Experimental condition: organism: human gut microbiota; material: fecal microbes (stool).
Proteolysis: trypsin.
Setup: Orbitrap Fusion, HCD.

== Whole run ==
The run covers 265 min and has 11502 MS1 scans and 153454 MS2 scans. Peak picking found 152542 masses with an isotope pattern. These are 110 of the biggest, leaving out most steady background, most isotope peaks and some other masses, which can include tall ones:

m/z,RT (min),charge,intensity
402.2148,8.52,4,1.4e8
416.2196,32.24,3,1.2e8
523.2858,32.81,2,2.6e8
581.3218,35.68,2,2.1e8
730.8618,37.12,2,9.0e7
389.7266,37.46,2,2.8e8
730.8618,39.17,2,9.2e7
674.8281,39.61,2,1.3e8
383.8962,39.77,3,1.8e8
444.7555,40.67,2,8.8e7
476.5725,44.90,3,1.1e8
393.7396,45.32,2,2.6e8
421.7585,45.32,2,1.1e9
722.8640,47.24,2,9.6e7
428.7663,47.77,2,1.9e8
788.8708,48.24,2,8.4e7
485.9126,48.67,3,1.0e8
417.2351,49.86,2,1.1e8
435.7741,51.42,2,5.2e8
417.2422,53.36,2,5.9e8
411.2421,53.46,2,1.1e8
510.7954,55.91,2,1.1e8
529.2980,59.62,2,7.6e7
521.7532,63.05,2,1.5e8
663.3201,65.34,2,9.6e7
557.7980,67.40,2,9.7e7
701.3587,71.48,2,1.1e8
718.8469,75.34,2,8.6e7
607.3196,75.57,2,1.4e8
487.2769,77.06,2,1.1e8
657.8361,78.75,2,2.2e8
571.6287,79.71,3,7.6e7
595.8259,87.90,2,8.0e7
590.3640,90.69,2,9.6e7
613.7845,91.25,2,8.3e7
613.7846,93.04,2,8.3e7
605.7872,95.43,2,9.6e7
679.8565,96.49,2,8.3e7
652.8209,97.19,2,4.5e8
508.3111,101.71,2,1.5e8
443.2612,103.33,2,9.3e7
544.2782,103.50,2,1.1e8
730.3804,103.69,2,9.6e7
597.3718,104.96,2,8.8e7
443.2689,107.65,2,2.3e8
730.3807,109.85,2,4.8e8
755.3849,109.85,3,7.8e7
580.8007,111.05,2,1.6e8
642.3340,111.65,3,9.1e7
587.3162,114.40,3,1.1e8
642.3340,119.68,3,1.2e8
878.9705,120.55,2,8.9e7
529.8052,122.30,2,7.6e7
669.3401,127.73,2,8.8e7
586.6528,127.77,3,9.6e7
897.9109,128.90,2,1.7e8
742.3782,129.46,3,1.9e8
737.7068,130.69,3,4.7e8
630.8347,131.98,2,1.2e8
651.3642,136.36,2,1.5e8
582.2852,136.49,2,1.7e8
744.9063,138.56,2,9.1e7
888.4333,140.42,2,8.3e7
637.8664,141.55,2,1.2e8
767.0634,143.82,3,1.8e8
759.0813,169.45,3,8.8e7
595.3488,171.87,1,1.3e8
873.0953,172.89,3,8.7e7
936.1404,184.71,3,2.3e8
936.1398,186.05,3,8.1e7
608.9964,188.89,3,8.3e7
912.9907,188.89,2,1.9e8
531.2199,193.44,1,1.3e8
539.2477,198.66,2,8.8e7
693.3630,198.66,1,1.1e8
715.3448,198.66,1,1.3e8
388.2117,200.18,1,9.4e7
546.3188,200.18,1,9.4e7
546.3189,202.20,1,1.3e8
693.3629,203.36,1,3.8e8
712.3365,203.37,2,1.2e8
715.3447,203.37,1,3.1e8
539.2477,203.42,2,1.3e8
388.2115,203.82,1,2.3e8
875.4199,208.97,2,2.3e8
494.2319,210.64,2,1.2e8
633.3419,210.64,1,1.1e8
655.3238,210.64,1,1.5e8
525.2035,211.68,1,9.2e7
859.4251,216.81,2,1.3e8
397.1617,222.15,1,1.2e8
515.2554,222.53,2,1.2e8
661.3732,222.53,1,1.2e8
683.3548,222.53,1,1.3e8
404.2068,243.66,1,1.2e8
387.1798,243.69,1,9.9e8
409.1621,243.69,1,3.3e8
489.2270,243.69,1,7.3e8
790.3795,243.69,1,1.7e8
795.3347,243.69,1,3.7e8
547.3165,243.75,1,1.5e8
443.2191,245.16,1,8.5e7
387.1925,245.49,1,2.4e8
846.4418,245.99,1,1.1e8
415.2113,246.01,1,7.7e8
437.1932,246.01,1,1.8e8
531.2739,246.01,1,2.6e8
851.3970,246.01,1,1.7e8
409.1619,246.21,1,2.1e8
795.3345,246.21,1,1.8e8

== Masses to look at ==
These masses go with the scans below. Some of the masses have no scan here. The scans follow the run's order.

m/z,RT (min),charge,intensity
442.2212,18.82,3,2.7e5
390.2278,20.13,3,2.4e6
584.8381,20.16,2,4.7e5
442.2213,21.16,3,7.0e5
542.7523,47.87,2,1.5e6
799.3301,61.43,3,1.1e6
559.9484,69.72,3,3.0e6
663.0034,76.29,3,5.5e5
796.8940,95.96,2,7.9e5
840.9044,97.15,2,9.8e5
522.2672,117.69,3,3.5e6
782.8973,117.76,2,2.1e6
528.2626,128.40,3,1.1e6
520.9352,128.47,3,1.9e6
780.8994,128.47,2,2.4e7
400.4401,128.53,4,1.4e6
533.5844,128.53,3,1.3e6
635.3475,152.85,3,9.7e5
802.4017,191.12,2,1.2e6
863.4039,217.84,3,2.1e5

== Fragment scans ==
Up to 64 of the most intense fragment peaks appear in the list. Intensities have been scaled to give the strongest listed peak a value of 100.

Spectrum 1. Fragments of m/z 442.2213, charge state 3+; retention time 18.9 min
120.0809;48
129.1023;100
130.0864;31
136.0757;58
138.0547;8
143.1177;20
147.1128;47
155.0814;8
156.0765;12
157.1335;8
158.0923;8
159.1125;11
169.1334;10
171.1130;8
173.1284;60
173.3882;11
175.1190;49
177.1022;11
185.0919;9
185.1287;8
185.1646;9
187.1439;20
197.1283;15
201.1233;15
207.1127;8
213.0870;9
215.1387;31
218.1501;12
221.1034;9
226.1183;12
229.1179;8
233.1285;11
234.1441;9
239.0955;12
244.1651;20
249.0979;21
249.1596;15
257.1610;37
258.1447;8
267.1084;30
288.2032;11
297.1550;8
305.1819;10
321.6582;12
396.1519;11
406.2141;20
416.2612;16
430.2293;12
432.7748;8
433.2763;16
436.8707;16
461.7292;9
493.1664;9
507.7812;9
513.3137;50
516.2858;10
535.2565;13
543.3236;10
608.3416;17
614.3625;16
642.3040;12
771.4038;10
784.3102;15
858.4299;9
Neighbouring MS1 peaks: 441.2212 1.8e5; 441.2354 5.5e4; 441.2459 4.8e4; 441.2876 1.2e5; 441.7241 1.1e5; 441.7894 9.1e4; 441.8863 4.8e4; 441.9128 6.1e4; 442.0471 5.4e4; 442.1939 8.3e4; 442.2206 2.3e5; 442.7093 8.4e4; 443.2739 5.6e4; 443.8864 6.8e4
Best match: TVEHEDTPQIR (99%)
Peak labels:
  158.0923 y1-NH3
  173.1284 a2
  175.1190 y1
  201.1233 b2
  257.1610 y4++
  288.2032 y2
  396.1519 int(EHE)
  416.2612 y3
  513.3137 y4
  614.3625 y5
  858.4299 y7

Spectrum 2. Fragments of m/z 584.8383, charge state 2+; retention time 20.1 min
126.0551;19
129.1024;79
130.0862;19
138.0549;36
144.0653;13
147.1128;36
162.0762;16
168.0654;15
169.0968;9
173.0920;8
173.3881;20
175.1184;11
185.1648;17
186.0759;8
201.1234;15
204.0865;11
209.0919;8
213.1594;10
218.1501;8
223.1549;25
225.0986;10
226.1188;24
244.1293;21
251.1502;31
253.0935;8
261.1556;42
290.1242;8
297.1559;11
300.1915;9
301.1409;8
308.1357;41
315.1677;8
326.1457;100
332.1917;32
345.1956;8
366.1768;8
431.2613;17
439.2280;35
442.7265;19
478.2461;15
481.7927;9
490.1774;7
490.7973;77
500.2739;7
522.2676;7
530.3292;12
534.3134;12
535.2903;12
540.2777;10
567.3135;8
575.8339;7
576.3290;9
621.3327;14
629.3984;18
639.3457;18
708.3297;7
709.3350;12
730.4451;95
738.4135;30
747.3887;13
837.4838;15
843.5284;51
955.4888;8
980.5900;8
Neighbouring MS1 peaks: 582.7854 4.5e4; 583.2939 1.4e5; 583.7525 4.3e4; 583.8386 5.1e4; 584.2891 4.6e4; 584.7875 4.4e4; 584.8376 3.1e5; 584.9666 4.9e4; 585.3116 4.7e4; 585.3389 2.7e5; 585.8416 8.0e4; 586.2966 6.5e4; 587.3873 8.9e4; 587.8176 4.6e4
Best match: TSHITVVVANK (99%)
Peak labels:
  129.1024 y1-H2O
  130.0862 y1-NH3
  147.1128 y1
  201.1234 int(TV)
  223.1549 int(HI-CO)
  225.0986 int(SH)
  244.1293 y2-NH3
  251.1502 int(HI)
  261.1556 y2
  300.1915 int(TVV)
  308.1357 b3-H2O
  315.1677 y3-NH3
  326.1457 b3
  332.1917 y3
  431.2613 y4
  439.2280 b4
  481.7927 y9-H2O++
  490.7973 y9++
  522.2676 b5-H2O
  530.3292 y5
  534.3134 y10++
  540.2777 b5
  575.8339 parent-H2O++
  576.3290 parent-NH3++
  621.3327 b6-H2O
  629.3984 y6
  639.3457 b6
  730.4451 y7
  738.4135 b7
  837.4838 b8
  843.5284 y8
  980.5900 y9

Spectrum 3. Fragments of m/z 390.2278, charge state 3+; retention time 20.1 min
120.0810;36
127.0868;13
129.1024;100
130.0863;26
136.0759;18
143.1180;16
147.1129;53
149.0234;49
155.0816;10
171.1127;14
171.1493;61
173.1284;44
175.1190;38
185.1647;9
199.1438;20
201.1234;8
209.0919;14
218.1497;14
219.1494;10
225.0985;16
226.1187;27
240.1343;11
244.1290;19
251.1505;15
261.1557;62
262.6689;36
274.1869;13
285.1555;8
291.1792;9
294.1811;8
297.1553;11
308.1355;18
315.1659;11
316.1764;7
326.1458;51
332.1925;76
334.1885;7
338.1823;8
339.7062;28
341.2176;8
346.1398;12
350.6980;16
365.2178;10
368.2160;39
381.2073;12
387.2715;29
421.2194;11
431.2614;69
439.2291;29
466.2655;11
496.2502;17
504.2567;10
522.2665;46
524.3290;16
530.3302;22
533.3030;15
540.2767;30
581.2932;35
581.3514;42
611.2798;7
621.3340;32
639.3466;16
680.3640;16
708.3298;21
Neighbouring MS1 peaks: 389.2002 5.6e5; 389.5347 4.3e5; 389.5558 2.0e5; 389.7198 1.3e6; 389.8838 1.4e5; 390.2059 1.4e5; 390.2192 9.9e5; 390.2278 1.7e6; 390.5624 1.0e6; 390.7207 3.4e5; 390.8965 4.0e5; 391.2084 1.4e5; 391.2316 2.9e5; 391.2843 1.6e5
Same neutral mass as scan 2, in a different charge state and at about the same time. The peaks in common include that scan's b4, b5, b6, y1, y2, y3, y4 and y5.
Best match: TSHITVVVANK (99%)
Peak labels:
  129.1024 y1-H2O
  130.0863 y1-NH3
  147.1129 y1
  244.1290 y2-NH3
  261.1557 y2
  285.1555 int(VAN)
  308.1355 b3-H2O
  315.1659 y3-NH3
  326.1458 b3
  332.1925 y3
  338.1823 int(SHI)
  421.2194 b4-H2O
  431.2614 y4
  439.2291 b4
  522.2665 b5-H2O
  530.3302 y5
  540.2767 b5
  621.3340 b6-H2O
  639.3466 b6

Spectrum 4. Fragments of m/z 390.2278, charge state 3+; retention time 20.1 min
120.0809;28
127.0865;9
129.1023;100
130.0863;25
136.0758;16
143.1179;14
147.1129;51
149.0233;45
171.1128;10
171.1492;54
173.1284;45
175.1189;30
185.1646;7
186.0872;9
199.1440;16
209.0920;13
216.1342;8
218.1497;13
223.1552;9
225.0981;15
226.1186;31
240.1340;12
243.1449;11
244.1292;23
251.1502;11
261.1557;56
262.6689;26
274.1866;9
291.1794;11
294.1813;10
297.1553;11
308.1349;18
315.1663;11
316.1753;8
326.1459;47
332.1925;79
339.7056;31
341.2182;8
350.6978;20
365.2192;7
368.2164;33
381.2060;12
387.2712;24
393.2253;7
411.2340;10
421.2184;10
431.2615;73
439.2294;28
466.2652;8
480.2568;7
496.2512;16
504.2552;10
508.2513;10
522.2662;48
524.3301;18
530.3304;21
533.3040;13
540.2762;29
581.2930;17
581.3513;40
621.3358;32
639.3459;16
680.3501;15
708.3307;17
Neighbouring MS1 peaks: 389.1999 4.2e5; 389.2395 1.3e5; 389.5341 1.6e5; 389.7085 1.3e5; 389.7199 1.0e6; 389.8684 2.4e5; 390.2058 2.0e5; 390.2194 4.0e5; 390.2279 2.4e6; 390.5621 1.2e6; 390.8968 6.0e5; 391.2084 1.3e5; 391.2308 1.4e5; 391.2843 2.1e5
The same precursor as scan 3 and at about the same time. The peaks in common include scan 3's b4, b5, b6, y1, y2, y3, y4 and y5.
Best match: TSHITVVVANK (99%)
Peak labels:
  129.1023 y1-H2O
  130.0863 y1-NH3
  147.1129 y1
  216.1342 y4++
  243.1449 y2-H2O
  244.1292 y2-NH3
  261.1557 y2
  308.1349 b3-H2O
  315.1663 y3-NH3
  326.1459 b3
  332.1925 y3
  411.2340 a4
  421.2184 b4-H2O
  431.2615 y4
  439.2294 b4
  522.2662 b5-H2O
  530.3304 y5
  540.2762 b5
  621.3358 b6-H2O
  639.3459 b6

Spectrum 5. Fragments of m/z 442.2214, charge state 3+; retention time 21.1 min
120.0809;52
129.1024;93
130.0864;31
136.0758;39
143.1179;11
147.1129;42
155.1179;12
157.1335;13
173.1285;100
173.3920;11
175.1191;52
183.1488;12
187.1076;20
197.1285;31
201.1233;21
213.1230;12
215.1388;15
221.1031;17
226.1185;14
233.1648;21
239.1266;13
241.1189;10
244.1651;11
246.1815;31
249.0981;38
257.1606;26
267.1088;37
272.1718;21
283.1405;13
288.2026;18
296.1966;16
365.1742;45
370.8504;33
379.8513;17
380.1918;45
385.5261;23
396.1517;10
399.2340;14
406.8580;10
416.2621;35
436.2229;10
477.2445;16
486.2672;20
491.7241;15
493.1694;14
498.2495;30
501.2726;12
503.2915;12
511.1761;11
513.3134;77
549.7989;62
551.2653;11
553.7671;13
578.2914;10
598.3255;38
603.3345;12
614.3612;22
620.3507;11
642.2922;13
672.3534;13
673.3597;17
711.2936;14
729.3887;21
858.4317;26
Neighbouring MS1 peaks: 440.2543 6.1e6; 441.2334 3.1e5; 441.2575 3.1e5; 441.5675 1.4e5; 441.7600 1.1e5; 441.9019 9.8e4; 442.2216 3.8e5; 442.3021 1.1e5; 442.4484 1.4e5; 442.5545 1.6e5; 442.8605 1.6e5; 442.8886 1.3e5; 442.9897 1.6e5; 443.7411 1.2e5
Same precursor as scan 1, but 2 min later. Recurring here: that scan's b2, y1, y2, y3, y4, y4++, y5 and y7.
Best match: TVEHEDTPQIR (99%)
Peak labels:
  173.1285 a2
  175.1191 y1
  201.1233 b2
  257.1606 y4++
  288.2026 y2
  396.1517 int(EHE)
  399.2340 y3-NH3
  416.2621 y3
  498.2495 y8++
  511.1761 int(EHED)
  513.3134 y4
  553.7671 y9-H2O++
  614.3612 y5
  711.2936 b6
  729.3887 y6
  858.4317 y7

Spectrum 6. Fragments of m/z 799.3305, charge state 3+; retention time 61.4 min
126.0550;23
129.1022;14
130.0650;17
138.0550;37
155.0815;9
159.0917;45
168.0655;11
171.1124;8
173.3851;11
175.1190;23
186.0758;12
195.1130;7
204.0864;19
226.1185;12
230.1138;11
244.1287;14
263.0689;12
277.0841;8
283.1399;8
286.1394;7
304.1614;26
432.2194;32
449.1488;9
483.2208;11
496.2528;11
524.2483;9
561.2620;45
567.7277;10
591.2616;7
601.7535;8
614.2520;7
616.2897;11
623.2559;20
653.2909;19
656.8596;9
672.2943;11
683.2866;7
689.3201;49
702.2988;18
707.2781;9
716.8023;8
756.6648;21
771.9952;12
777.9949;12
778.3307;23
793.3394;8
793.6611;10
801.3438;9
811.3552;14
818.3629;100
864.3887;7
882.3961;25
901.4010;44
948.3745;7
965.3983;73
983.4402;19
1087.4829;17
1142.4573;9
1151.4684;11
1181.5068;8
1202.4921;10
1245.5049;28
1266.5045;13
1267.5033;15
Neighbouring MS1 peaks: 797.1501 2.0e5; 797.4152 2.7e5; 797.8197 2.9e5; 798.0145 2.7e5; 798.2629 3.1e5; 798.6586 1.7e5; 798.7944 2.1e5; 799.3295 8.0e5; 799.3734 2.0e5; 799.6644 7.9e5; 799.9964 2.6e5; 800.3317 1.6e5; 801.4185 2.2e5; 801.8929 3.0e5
Best match: IGDTHEGTATM(ox)DWM(ox)EQEQER (99%)
Peak labels:
  159.0917 imm W
  171.1124 b2
  175.1190 y1
  230.1138 int(GTA)
  263.0689 int(M(ox)D)
  277.0841 int(M(ox)E)
  286.1394 b3
  304.1614 y2
  432.2194 y3
  449.1488 int(M(ox)DW)
  483.2208 b10-H2O++
  496.2528 a5
  524.2483 b5
  561.2620 y4
  567.7277 y8-NH3++
  614.2520 b12-H2O++
  623.2559 b12++
  653.2909 b6
  672.2943 y5-NH3
  689.3201 y5
  707.2781 y10++
  777.9949 parent-CH4SO+++
  778.3307 parent-CH4SO+++ isotope
  793.6611 parent-NH3+++
  801.3438 y6-NH3
  811.3552 b8
  818.3629 y6
  864.3887 b9-H2O
  882.3961 b9
  901.4010 y7-CH4SO
  948.3745 y7-NH3
  965.3983 y7
  983.4402 b10
  1087.4829 y8-CH4SO
  1151.4684 y8
  1181.5068 b12-CH4SO
  1245.5049 b12
  1266.5045 y9
  1267.5033 y9 isotope

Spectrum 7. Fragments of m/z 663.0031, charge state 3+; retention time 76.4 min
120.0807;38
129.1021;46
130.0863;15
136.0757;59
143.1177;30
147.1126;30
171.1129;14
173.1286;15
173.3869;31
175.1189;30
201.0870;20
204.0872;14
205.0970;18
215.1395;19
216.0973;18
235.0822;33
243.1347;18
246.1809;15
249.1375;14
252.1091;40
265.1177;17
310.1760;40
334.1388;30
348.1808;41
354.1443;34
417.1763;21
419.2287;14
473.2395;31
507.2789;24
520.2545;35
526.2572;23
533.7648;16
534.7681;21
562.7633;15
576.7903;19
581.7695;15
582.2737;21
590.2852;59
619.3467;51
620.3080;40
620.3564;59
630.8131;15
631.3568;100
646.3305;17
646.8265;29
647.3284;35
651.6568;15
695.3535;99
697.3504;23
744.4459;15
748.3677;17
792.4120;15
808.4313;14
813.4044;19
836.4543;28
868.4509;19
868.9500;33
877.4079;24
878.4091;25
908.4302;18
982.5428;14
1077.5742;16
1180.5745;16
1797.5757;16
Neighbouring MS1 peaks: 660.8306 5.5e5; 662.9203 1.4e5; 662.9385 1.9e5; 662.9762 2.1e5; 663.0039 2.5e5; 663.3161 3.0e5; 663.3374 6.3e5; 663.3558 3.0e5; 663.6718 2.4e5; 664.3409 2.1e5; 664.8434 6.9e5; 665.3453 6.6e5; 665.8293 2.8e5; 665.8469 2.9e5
Best match: NHVRPGFEGGQLPLYM(ox)R (90%)
Peak labels:
  120.0807 imm F
  136.0757 imm Y
  175.1189 y1
  235.0822 b2-NH3
  252.1091 b2
  334.1388 int(GFE)
  348.1808 y5++
  507.2789 b4
  526.2572 b10++
  581.7695 b11-NH3++
  582.2737 b11-NH3++ isotope
  590.2852 b11++
  631.3568 y5-CH4SO
  646.8265 b12++
  647.3284 b12++ isotope
  695.3535 y5
  836.4543 y15-CH4SO++
  868.4509 y15++
  868.9500 y15++ isotope

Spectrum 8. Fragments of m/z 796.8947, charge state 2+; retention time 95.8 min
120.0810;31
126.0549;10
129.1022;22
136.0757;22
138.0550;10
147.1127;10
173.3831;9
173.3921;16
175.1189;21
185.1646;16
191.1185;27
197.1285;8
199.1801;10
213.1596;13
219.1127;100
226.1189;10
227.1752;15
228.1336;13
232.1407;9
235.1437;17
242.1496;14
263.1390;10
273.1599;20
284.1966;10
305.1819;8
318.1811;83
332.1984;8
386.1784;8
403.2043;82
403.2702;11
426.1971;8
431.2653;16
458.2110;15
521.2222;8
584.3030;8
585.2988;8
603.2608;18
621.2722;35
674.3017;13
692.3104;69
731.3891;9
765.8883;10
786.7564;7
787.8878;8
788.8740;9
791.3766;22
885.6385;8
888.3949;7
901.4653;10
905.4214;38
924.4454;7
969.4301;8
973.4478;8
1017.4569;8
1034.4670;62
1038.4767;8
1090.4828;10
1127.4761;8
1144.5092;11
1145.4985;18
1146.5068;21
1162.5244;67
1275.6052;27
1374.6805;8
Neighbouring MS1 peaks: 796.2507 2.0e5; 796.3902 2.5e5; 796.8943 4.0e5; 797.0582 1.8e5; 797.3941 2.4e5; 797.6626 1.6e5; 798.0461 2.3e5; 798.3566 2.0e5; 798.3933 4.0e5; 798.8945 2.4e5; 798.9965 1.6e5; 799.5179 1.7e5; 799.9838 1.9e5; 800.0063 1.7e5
Best match: FAVLQENVAW(diox)GNGR (90%)
Peak labels:
  120.0810 imm F
  175.1189 y1
  185.1646 int(VL-CO)
  191.1185 a2
  213.1596 int(VL)
  219.1127 b2
  232.1407 y2
  242.1496 int(LQ)
  284.1966 int(AVL)
  318.1811 b3
  386.1784 y4-NH3
  403.2043 y4
  403.2702 a4
  431.2653 b4
  621.2722 y5
  692.3104 y6
  787.8878 parent-H2O++
  791.3766 y7
  888.3949 y8-NH3
  905.4214 y8
  1034.4670 y9
  1144.5092 y10-H2O
  1145.4985 y10-NH3
  1146.5068 y10-NH3 isotope
  1162.5244 y10
  1275.6052 y11
  1374.6805 y12

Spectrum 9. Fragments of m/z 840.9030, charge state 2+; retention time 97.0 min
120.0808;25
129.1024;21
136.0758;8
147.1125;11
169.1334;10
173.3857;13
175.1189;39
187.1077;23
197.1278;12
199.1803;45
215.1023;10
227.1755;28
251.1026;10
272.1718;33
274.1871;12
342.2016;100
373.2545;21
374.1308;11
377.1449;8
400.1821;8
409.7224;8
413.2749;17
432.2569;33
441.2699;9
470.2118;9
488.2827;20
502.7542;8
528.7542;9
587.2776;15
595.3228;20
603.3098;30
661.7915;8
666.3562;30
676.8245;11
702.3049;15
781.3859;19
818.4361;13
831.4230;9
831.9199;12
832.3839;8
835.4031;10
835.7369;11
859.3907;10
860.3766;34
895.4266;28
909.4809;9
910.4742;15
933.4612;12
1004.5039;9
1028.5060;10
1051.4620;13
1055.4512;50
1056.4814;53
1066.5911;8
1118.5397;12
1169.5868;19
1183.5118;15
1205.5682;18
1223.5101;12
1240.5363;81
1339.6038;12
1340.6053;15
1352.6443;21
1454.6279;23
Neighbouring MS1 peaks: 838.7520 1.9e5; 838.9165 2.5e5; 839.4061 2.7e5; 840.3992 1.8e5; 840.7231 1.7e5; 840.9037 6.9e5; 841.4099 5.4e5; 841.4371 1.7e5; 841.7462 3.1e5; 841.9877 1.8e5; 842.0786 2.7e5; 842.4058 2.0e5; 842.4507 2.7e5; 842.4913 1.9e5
Best match: LLDVGQC(cam)NDAYSAVR (99%)
Peak labels:
  136.0758 imm Y
  175.1189 y1
  187.1077 int(DV-CO)
  199.1803 a2
  215.1023 int(DV)
  227.1755 b2
  251.1026 int(YS)
  274.1871 y2
  342.2016 b3
  400.1821 int(DVGQ)
  413.2749 a4
  432.2569 y4
  441.2699 b4
  595.3228 y5
  661.7915 y12-NH3++
  666.3562 y6
  781.3859 y7
  832.3839 parent-NH3++
  895.4266 y8
  1055.4512 y9
  1183.5118 y10
  1223.5101 y11-NH3
  1240.5363 y11
  1339.6038 y12
  1340.6053 y12 isotope
  1454.6279 y13

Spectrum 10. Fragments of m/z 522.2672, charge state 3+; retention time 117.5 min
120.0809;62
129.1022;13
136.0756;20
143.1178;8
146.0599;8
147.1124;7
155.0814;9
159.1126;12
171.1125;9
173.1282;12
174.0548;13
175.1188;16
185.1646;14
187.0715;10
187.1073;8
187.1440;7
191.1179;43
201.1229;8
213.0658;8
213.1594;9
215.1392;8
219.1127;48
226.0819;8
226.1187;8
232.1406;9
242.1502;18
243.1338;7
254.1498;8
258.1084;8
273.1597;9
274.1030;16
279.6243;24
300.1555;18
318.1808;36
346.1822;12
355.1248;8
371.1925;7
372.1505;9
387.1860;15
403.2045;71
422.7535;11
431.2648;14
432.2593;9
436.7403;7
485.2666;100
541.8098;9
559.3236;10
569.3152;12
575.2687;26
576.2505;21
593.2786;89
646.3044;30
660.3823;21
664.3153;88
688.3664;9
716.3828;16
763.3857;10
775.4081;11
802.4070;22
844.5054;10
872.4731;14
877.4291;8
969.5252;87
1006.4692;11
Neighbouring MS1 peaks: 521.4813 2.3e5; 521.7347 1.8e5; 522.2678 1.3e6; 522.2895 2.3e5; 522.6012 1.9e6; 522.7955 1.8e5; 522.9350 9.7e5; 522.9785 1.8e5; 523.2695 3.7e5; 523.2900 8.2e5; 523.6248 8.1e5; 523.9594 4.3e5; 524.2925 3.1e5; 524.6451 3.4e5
Against scan 8, the neutral mass is about 28.00 Da lighter. The peaks in common include scan 8's b2, b3, b4, y1, y2 and y4. Moved by the same mass: that scan's y5 to 593.2786, y6 to 664.3153, y7 to 763.3857, y8 to 877.4291, y9 to 1006.4692.
Best match: FAVLQENVAW(kyn)GNGR (90%)
Peak labels:
  120.0809 imm F
  143.1178 int(AV-CO)
  171.1125 int(AV)
  175.1188 y1
  185.1646 int(VL-CO)
  191.1179 a2
  213.1594 int(VL)
  219.1127 b2
  232.1406 y2
  242.1502 int(LQ)
  258.1084 int(QE)
  318.1808 b3
  346.1822 y3
  371.1925 int(LQE)
  372.1505 int(QEN)
  403.2045 y4
  431.2648 b4
  559.3236 b5
  576.2505 y5-NH3
  593.2786 y5
  664.3153 y6
  688.3664 b6
  763.3857 y7
  802.4070 b7
  877.4291 y8
  1006.4692 y9

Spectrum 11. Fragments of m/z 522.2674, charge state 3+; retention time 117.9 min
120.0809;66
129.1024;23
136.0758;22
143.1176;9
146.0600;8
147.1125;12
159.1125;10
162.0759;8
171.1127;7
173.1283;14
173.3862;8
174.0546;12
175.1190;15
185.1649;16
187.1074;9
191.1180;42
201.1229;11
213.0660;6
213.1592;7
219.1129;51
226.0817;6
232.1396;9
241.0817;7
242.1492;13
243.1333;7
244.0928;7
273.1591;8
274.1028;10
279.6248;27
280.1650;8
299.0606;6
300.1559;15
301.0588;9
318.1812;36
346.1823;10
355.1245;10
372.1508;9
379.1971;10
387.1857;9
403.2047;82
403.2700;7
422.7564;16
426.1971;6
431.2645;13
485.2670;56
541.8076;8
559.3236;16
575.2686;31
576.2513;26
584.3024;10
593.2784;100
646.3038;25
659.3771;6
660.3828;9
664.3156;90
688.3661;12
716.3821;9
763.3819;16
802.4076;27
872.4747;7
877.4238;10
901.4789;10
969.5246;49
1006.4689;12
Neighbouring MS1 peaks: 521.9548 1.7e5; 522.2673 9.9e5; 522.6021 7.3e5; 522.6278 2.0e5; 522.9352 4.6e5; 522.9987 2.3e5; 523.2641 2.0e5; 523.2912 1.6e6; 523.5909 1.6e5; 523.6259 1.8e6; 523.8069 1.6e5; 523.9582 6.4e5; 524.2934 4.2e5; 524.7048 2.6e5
The same precursor as scan 10 and at about the same time. Recurring here: that scan's y2, y3, y4, y5, y6, y7, y8 and y9.
Best match: FAVLQENVAW(kyn)GNGR (90%)
Peak labels:
  120.0809 imm F
  143.1176 int(AV-CO)
  171.1127 int(AV)
  175.1190 y1
  185.1649 int(VL-CO)
  191.1180 a2
  213.1592 int(VL)
  219.1129 b2
  226.0817 int(EN-H2O)
  232.1396 y2
  242.1492 int(LQ)
  244.0928 int(EN)
  318.1812 b3
  346.1823 y3
  372.1508 int(QEN)
  403.2047 y4
  403.2700 a4
  431.2645 b4
  559.3236 b5
  576.2513 y5-NH3
  593.2784 y5
  664.3156 y6
  688.3661 b6
  763.3819 y7
  802.4076 b7
  877.4238 y8
  901.4789 b8
  1006.4689 y9

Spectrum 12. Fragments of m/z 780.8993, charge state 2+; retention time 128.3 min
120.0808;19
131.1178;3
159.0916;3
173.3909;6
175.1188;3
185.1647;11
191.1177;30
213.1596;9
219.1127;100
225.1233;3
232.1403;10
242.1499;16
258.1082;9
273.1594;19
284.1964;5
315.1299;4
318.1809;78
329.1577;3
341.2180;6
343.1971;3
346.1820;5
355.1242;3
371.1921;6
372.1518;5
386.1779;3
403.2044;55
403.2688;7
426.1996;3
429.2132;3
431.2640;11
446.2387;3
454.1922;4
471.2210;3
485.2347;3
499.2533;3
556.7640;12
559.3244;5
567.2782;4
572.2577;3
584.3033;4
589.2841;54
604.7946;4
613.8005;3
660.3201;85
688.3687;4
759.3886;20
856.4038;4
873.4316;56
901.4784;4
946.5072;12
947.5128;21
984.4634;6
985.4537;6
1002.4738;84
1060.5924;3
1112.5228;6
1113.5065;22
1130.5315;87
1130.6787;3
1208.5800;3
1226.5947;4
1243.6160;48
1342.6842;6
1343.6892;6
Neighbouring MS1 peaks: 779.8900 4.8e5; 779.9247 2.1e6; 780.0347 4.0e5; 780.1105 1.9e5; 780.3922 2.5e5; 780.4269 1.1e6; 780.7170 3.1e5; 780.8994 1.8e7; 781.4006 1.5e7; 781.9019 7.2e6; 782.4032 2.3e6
Relative to scan 10, this peptide measures about 4.00 Da lighter. Recurring here: that scan's b3, b4, b5, b6, y1, y2, y3 and y4. Shifted by that mass: scan 10's y5 to 589.2841, y6 to 660.3201, y7 to 759.3886, y8 to 873.4316, y9 to 1002.4738.
Best match: FAVLQENVAWGNGR (99%)
Peak labels:
  120.0808 imm F
  159.0916 imm W
  175.1188 y1
  185.1647 int(VL-CO)
  191.1177 a2
  213.1596 int(VL)
  219.1127 b2
  232.1403 y2
  242.1499 int(LQ)
  258.1082 int(QE)
  284.1964 int(AVL)
  318.1809 b3
  329.1577 y3-NH3
  341.2180 int(VLQ)
  346.1820 y3
  371.1921 int(LQE)
  372.1518 int(QEN)
  386.1779 y4-NH3
  403.2044 y4
  403.2688 a4
  431.2640 b4
  471.2210 int(QENV)
  485.2347 int(LQEN)
  556.7640 y10-H2O++
  559.3244 b5
  572.2577 y5-NH3
  589.2841 y5
  613.8005 y11-NH3++
  660.3201 y6
  688.3687 b6
  759.3886 y7
  856.4038 y8-NH3
  873.4316 y8
  901.4784 b8
  984.4634 y9-H2O
  985.4537 y9-NH3
  1002.4738 y9
  1112.5228 y10-H2O
  1113.5065 y10-NH3
  1130.5315 y10
  1226.5947 y11-NH3
  1243.6160 y11
  1342.6842 y12
  1343.6892 y12 isotope

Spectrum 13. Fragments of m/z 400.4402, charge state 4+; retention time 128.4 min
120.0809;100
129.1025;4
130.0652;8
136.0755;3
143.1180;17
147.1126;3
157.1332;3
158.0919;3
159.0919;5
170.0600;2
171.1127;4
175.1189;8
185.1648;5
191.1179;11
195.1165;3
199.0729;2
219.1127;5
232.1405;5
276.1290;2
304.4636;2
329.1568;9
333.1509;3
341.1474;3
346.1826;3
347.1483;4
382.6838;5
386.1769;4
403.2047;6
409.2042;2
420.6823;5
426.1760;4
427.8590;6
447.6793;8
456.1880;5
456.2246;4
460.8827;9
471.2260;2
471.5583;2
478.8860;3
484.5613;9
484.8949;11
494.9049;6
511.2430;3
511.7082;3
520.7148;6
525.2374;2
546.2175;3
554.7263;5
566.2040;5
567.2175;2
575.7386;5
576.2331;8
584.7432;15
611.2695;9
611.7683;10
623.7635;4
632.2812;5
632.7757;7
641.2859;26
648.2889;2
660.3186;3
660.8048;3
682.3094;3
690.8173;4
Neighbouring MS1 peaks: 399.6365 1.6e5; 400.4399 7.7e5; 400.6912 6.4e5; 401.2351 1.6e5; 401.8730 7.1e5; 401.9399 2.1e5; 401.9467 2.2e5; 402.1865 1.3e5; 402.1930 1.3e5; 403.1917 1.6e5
Compared with scan 12, this peptide measures about 37.95 Da heavier. Shared peaks include scan 12's b2, y1, y2, y3, y4 and y6.
Best match: FAVLQENVAWGNGR with a calcium ion in place of two protons (+37.947 Da) (unlocalised) (90%)
Peak labels:
  120.0809 imm F
  143.1180 int(AV-CO)
  158.0919 y1-NH3
  159.0919 imm W
  171.1127 int(AV)
  175.1189 y1
  191.1179 a2
  219.1127 b2
  232.1405 y2
  329.1568 y3-NH3
  346.1826 y3
  386.1769 y4-NH3
  403.2047 y4
  511.7082 y9-H2O++
  520.7148 y9++
  575.7386 y10-H2O++
  576.2331 y10-NH3++
  584.7432 y10++
  632.2812 y11-H2O++
  632.7757 y11-NH3++
  641.2859 y11++
  660.3186 y6
  682.3094 y12-NH3++
  690.8173 y12++

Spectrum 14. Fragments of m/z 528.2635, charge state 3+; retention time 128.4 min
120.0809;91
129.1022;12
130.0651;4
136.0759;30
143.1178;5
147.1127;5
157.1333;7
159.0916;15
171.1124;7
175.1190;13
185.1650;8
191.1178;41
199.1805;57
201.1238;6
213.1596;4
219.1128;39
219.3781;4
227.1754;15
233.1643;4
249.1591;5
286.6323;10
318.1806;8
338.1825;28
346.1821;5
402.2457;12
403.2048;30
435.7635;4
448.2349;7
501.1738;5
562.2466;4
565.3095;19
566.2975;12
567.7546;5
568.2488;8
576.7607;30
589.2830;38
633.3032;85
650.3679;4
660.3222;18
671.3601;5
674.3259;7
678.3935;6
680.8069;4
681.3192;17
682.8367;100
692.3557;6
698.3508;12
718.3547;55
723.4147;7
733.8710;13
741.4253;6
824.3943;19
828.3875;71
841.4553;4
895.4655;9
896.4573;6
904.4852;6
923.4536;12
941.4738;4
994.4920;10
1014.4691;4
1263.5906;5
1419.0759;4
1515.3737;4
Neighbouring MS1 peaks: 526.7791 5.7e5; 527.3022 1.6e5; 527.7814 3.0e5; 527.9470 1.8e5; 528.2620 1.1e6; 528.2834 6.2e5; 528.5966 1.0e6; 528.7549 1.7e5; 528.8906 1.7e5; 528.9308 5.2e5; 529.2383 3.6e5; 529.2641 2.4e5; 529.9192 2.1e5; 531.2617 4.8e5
Compared with scan 12, this peptide measures about 21.98 Da heavier. The peaks in common include that scan's b2, b3, y1, y3, y4, y5 and y6. Shifted by that mass: that scan's b8 to 923.4536.
Best match: FAVLQENVAWGNGR with a sodium ion in place of a proton (+21.982 Da); the site is not settled (90%)
Peak labels:
  120.0809 imm F
  143.1178 int(AV-CO)
  159.0916 imm W
  171.1124 int(AV)
  175.1190 y1
  185.1650 int(VL-CO)
  191.1178 a2
  213.1596 int(VL)
  219.1128 b2
  286.6323 y5-NH3++
  318.1806 b3
  346.1821 y3
  403.2048 y4
  567.7546 y10-H2O++
  568.2488 y10-NH3++
  576.7607 y10++
  589.2830 y5
  633.3032 y11++
  660.3222 y6
  674.3259 y12-NH3++
  682.8367 y12++
  718.3547 y13++
  824.3943 b7
  895.4655 a8
  923.4536 b8
  994.4920 b9

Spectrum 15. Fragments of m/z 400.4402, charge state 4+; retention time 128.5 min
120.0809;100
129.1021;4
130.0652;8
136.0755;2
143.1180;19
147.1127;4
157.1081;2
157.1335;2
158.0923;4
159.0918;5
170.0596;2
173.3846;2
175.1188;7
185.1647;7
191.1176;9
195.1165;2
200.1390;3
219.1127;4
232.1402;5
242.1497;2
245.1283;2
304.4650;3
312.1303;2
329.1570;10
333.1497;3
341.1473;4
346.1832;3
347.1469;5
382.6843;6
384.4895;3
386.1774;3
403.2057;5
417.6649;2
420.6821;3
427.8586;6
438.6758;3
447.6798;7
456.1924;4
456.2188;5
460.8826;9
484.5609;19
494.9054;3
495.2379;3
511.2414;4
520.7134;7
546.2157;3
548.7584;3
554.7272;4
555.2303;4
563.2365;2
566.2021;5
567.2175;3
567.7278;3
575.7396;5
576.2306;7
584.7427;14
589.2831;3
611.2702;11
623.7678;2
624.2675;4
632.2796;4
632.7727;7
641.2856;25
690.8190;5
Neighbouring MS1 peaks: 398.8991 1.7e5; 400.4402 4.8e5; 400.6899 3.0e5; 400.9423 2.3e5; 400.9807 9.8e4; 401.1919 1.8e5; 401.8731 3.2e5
Same precursor as scan 13 and at about the same time. Shared peaks include that scan's y1, y2, y3, y4, y9++, y10++, y11++ and y12++.
Best match: FAVLQENVAWGNGR with a calcium ion in place of two protons (+37.947 Da) (unlocalised) (90%)
Peak labels:
  120.0809 imm F
  157.1081 y1-H2O
  158.0923 y1-NH3
  159.0918 imm W
  175.1188 y1
  191.1176 a2
  219.1127 b2
  232.1402 y2
  242.1497 int(LQ)
  329.1570 y3-NH3
  346.1832 y3
  386.1774 y4-NH3
  403.2057 y4
  520.7134 y9++
  575.7396 y10-H2O++
  576.2306 y10-NH3++
  584.7427 y10++
  589.2831 y5
  632.2796 y11-H2O++
  632.7727 y11-NH3++
  641.2856 y11++
  690.8190 y12++

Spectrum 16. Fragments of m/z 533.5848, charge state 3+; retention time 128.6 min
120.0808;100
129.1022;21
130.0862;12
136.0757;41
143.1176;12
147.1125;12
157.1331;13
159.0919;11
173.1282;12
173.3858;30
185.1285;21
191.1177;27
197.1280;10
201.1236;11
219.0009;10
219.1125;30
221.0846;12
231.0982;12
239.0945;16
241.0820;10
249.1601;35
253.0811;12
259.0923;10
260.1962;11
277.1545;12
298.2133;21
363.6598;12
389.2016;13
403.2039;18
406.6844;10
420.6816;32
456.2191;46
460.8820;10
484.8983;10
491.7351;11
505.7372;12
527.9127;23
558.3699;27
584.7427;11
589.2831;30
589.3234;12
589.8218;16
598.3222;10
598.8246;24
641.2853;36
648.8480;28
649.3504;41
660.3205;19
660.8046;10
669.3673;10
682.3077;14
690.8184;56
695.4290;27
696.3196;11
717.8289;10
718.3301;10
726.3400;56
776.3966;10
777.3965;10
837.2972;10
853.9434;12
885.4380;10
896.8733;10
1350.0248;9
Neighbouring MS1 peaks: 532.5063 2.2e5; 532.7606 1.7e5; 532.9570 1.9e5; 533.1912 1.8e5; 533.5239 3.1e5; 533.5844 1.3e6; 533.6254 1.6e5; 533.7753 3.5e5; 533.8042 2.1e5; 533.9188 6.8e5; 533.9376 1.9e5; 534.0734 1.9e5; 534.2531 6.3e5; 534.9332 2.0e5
The same neutral mass as scan 13, at another charge and at about the same time. Shared peaks include scan 13's b2, y4, y6, y10++, y11++ and y12++.
Best match: FAVLQENVAWGNGR and a calcium ion in place of two protons (+37.947 Da), position not fixed by the fragments (90%)
Peak labels:
  120.0808 imm F
  159.0919 imm W
  191.1177 a2
  219.1125 b2
  403.2039 y4
  460.8820 y12+++
  527.9127 parent-NH3+++
  584.7427 y10++
  589.2831 y5
  641.2853 y11++
  660.3205 y6
  682.3077 y12-NH3++
  690.8184 y12++
  717.8289 y13-NH3++
  718.3301 y13-NH3++ isotope
  726.3400 y13++

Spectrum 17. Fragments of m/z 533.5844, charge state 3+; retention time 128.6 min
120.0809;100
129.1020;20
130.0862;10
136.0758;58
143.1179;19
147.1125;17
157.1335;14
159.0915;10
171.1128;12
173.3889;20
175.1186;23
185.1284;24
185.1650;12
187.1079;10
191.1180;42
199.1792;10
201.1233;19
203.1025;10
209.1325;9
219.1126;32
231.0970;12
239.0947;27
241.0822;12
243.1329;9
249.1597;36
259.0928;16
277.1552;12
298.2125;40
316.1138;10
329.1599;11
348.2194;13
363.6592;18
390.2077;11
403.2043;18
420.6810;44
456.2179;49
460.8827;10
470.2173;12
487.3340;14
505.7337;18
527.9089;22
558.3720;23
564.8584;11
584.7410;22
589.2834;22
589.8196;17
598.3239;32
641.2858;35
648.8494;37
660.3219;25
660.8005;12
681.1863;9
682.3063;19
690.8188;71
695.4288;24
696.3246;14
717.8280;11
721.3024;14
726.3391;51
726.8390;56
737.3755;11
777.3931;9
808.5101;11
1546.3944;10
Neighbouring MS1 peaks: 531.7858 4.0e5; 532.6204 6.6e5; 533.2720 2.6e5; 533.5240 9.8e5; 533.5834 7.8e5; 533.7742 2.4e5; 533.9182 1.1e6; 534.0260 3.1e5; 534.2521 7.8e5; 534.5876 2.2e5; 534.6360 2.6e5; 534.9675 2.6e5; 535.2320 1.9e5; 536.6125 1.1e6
Same neutral mass as scan 13, at another charge and at about the same time. Recurring here: that scan's b2, y1, y4, y6, y10++, y11++ and y12++.
Best match: FAVLQENVAWGNGR, carrying a calcium ion in place of two protons (+37.947 Da) at an undetermined site (90%)
Peak labels:
  120.0809 imm F
  159.0915 imm W
  175.1186 y1
  191.1180 a2
  219.1126 b2
  329.1599 y3-NH3
  403.2043 y4
  460.8827 y12+++
  527.9089 parent-NH3+++
  584.7410 y10++
  589.2834 y5
  641.2858 y11++
  660.3219 y6
  682.3063 y12-NH3++
  690.8188 y12++
  717.8280 y13-NH3++
  726.3391 y13++
  726.8390 y13++ isotope

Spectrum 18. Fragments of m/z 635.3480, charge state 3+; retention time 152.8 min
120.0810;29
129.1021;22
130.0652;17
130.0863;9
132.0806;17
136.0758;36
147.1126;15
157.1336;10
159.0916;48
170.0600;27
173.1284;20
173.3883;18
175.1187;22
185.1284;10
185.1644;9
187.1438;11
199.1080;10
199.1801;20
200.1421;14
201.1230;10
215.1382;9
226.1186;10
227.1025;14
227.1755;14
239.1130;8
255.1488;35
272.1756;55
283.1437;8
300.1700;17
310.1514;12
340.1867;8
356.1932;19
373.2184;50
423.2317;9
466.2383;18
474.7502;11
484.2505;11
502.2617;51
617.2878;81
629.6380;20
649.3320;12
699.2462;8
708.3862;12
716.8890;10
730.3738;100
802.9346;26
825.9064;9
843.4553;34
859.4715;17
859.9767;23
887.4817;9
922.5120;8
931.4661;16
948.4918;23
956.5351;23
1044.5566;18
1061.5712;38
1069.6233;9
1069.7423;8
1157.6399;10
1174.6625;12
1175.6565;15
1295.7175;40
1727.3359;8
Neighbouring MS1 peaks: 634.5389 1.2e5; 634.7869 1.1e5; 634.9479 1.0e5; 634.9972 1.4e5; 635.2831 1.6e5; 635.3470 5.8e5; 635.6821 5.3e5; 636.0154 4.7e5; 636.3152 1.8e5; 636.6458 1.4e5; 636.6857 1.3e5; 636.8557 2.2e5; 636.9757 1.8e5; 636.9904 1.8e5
Best match: WLATHPELLILDEPTR (99%)
Peak labels:
  157.1336 int(LA-CO)
  159.0916 imm W
  175.1187 y1
  185.1284 int(LA)
  199.1080 int(PT)
  199.1801 int(LL-CO)
  227.1025 int(PE)
  227.1755 int(LL)
  239.1130 int(TH)
  272.1756 a2
  300.1700 b2
  310.1514 int(ATH)
  340.1867 int(PEL)
  356.1932 y3-NH3
  373.2184 y3
  423.2317 int(LATH)
  474.7502 b8++
  484.2505 y4-H2O
  502.2617 y4
  617.2878 y5
  716.8890 y12++
  730.3738 y6
  802.9346 y14++
  843.4553 y7
  859.4715 y15++
  859.9767 y15++ isotope
  948.4918 b8
  956.5351 y8
  1061.5712 b9
  1069.6233 y9
  1174.6625 b10
  1175.6565 b10 isotope
  1295.7175 y11

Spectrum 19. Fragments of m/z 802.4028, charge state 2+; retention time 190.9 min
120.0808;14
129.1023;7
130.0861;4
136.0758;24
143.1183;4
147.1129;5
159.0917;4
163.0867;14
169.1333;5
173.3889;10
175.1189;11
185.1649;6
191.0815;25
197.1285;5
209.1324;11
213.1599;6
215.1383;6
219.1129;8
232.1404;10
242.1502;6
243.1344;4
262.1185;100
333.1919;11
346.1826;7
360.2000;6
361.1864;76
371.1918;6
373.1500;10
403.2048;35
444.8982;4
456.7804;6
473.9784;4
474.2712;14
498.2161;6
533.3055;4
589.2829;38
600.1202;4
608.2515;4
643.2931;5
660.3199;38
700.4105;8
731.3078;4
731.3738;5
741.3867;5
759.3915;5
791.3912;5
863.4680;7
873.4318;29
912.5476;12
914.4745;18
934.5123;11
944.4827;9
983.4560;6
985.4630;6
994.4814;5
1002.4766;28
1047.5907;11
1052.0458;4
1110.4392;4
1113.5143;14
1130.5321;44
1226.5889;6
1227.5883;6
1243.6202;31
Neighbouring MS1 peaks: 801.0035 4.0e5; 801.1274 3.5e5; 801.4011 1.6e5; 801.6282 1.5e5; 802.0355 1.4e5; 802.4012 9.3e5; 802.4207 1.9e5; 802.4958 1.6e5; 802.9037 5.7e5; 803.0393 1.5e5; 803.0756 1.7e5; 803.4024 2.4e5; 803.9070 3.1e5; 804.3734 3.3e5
Relative to scan 12, the neutral mass is about 43.01 Da heavier. Shared peaks include that scan's y4, y5, y6, y7, y8, y9, y10 and y11. Shifted by that mass: scan 12's b2 to 262.1185, b3 to 361.1864, b4 to 474.2712, b6 to 731.3738, b8 to 944.4827.
Best match: (carb)-FAVLQENVAWGNGR (90%)
Peak labels:
  120.0808 imm F
  159.0917 imm W
  163.0867 a1
  175.1189 y1
  185.1649 int(VL-CO)
  191.0815 b1
  213.1599 int(VL)
  232.1404 y2
  242.1502 int(LQ)
  262.1185 b2
  333.1919 a3
  346.1826 y3
  361.1864 b3
  371.1918 int(LQE)
  403.2048 y4
  474.2712 b4
  589.2829 y5
  643.2931 y6-NH3
  660.3199 y6
  731.3738 b6
  759.3915 y7
  873.4318 y8
  944.4827 b8
  1002.4766 y9
  1113.5143 y10-NH3
  1130.5321 y10
  1226.5889 y11-NH3
  1227.5883 y11-NH3 isotope
  1243.6202 y11

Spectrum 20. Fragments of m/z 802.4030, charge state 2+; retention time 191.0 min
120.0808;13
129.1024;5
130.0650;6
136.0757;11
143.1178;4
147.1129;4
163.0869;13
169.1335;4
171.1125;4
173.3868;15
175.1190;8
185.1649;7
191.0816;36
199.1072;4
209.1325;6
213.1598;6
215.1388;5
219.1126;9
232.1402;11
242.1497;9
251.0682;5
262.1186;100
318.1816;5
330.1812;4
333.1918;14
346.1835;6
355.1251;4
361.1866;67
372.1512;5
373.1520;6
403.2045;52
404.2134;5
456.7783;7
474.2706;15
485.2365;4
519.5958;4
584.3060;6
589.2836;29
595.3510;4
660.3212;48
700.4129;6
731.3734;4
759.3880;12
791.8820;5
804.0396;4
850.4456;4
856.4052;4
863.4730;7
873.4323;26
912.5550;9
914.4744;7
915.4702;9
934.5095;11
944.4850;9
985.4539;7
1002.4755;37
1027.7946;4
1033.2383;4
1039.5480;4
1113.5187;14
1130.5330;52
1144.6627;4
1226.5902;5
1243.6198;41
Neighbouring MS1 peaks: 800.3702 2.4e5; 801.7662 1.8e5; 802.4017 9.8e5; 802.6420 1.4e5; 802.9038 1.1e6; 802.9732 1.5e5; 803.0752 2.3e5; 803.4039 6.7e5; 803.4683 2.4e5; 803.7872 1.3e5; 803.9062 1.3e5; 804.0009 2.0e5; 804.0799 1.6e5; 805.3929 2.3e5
Same precursor as scan 19 and at about the same time. Shared peaks include scan 19's y4, y5, y6, y7, y8, y9, y10 and y11.
Best match: (carb)-FAVLQENVAWGNGR (90%)
Peak labels:
  120.0808 imm F
  143.1178 int(AV-CO)
  163.0869 a1
  171.1125 int(AV)
  175.1190 y1
  185.1649 int(VL-CO)
  191.0816 b1
  213.1598 int(VL)
  232.1402 y2
  242.1497 int(LQ)
  262.1186 b2
  333.1918 a3
  346.1835 y3
  361.1866 b3
  372.1512 int(QEN)
  403.2045 y4
  474.2706 b4
  485.2365 int(LQEN)
  589.2836 y5
  660.3212 y6
  731.3734 b6
  759.3880 y7
  856.4052 y8-NH3
  873.4323 y8
  944.4850 b8
  985.4539 y9-NH3
  1002.4755 y9
  1130.5330 y10
  1226.5902 y11-NH3
  1243.6198 y11

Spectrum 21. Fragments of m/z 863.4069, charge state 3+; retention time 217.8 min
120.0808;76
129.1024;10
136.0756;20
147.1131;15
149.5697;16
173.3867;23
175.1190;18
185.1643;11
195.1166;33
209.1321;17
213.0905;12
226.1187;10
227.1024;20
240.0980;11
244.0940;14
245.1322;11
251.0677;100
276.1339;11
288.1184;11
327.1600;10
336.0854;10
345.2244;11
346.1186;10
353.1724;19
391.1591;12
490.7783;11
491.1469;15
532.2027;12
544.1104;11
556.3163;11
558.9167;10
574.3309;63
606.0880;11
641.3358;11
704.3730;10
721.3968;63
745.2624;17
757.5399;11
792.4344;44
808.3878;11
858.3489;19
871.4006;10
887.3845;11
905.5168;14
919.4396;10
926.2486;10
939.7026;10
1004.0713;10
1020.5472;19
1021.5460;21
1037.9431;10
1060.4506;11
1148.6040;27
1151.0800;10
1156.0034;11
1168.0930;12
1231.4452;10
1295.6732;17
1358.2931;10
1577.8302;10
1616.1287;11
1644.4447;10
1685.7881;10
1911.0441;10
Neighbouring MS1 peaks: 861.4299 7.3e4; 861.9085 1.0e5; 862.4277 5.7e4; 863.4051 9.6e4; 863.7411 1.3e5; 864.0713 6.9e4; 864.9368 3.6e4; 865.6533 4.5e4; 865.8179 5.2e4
Best match: EQGDEDAITDAFFQDLAFGTAGLR via the M+1 peak (90%)
Peak labels:
  120.0808 imm F
  175.1190 y1
  240.0980 b2-H2O
  276.1339 int(AFG)
  288.1184 int(TDA)
  345.2244 y3
  391.1591 int(FQD)
  556.3163 y6-H2O
  574.3309 y6
  704.3730 y7-NH3
  721.3968 y7
  745.2624 b7
  792.4344 y8
  858.3489 b8
  905.5168 y9
  1020.5472 y10
  1021.5460 y10 isotope
  1148.6040 y11
  1295.6732 y12

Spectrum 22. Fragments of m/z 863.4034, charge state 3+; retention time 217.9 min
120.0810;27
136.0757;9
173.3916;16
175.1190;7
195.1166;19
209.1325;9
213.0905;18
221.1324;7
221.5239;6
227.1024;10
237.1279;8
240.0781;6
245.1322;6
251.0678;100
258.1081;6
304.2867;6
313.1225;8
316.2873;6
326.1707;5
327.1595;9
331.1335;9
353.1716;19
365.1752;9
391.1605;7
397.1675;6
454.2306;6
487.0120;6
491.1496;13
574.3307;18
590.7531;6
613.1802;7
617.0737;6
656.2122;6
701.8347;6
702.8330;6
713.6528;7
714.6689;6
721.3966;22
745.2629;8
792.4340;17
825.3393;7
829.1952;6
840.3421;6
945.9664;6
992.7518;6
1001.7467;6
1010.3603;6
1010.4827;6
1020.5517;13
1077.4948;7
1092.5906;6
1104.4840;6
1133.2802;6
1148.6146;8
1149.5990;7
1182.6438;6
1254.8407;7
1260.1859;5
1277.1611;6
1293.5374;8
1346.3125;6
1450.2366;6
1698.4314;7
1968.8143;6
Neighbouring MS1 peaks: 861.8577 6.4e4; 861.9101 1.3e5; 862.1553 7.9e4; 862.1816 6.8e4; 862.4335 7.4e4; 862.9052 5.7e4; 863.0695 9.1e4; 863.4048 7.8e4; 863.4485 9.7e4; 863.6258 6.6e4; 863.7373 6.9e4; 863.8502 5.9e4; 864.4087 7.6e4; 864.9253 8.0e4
Best match: EQGDEDAITDAFFQDLAFGTAGLR via the M+1 peak (90%)
Peak labels:
  120.0810 imm F
  175.1190 y1
  258.1081 b2
  391.1605 int(FQD)
  574.3307 y6
  656.2122 b6-H2O
  721.3966 y7
  745.2629 b7
  792.4340 y8
  840.3421 b8-H2O
  1020.5517 y10
  1148.6146 y11

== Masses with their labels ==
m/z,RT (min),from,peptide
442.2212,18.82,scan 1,TVEHEDTPQIR
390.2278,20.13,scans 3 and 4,TSHITVVVANK
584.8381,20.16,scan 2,TSHITVVVANK
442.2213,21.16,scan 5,TVEHEDTPQIR
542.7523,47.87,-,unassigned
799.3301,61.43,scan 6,IGDTHEGTATM(ox)DWM(ox)EQEQER
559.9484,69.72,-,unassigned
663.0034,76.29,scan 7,NHVRPGFEGGQLPLYM(ox)R
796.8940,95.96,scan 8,FAVLQENVAW(diox)GNGR
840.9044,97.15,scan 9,LLDVGQC(cam)NDAYSAVR
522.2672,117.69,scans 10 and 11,FAVLQENVAW(kyn)GNGR
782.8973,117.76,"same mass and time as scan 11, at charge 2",FAVLQENVAW(kyn)GNGR
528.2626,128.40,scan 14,"FAVLQENVAWGNGR, carrying a sodium ion in place of a proton (+21.982 Da) at an undetermined site"
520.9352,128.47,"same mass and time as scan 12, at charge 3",FAVLQENVAWGNGR
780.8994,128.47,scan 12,FAVLQENVAWGNGR
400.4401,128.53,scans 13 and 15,"FAVLQENVAWGNGR plus a calcium ion in place of two protons (+37.947 Da), site not determined"
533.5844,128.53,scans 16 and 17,FAVLQENVAWGNGR with a calcium ion in place of two protons (+37.947 Da); the site is not settled
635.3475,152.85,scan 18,WLATHPELLILDEPTR
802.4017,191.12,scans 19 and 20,(carb)-FAVLQENVAWGNGR
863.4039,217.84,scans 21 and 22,EQGDEDAITDAFFQDLAFGTAGLR via the M+1 peak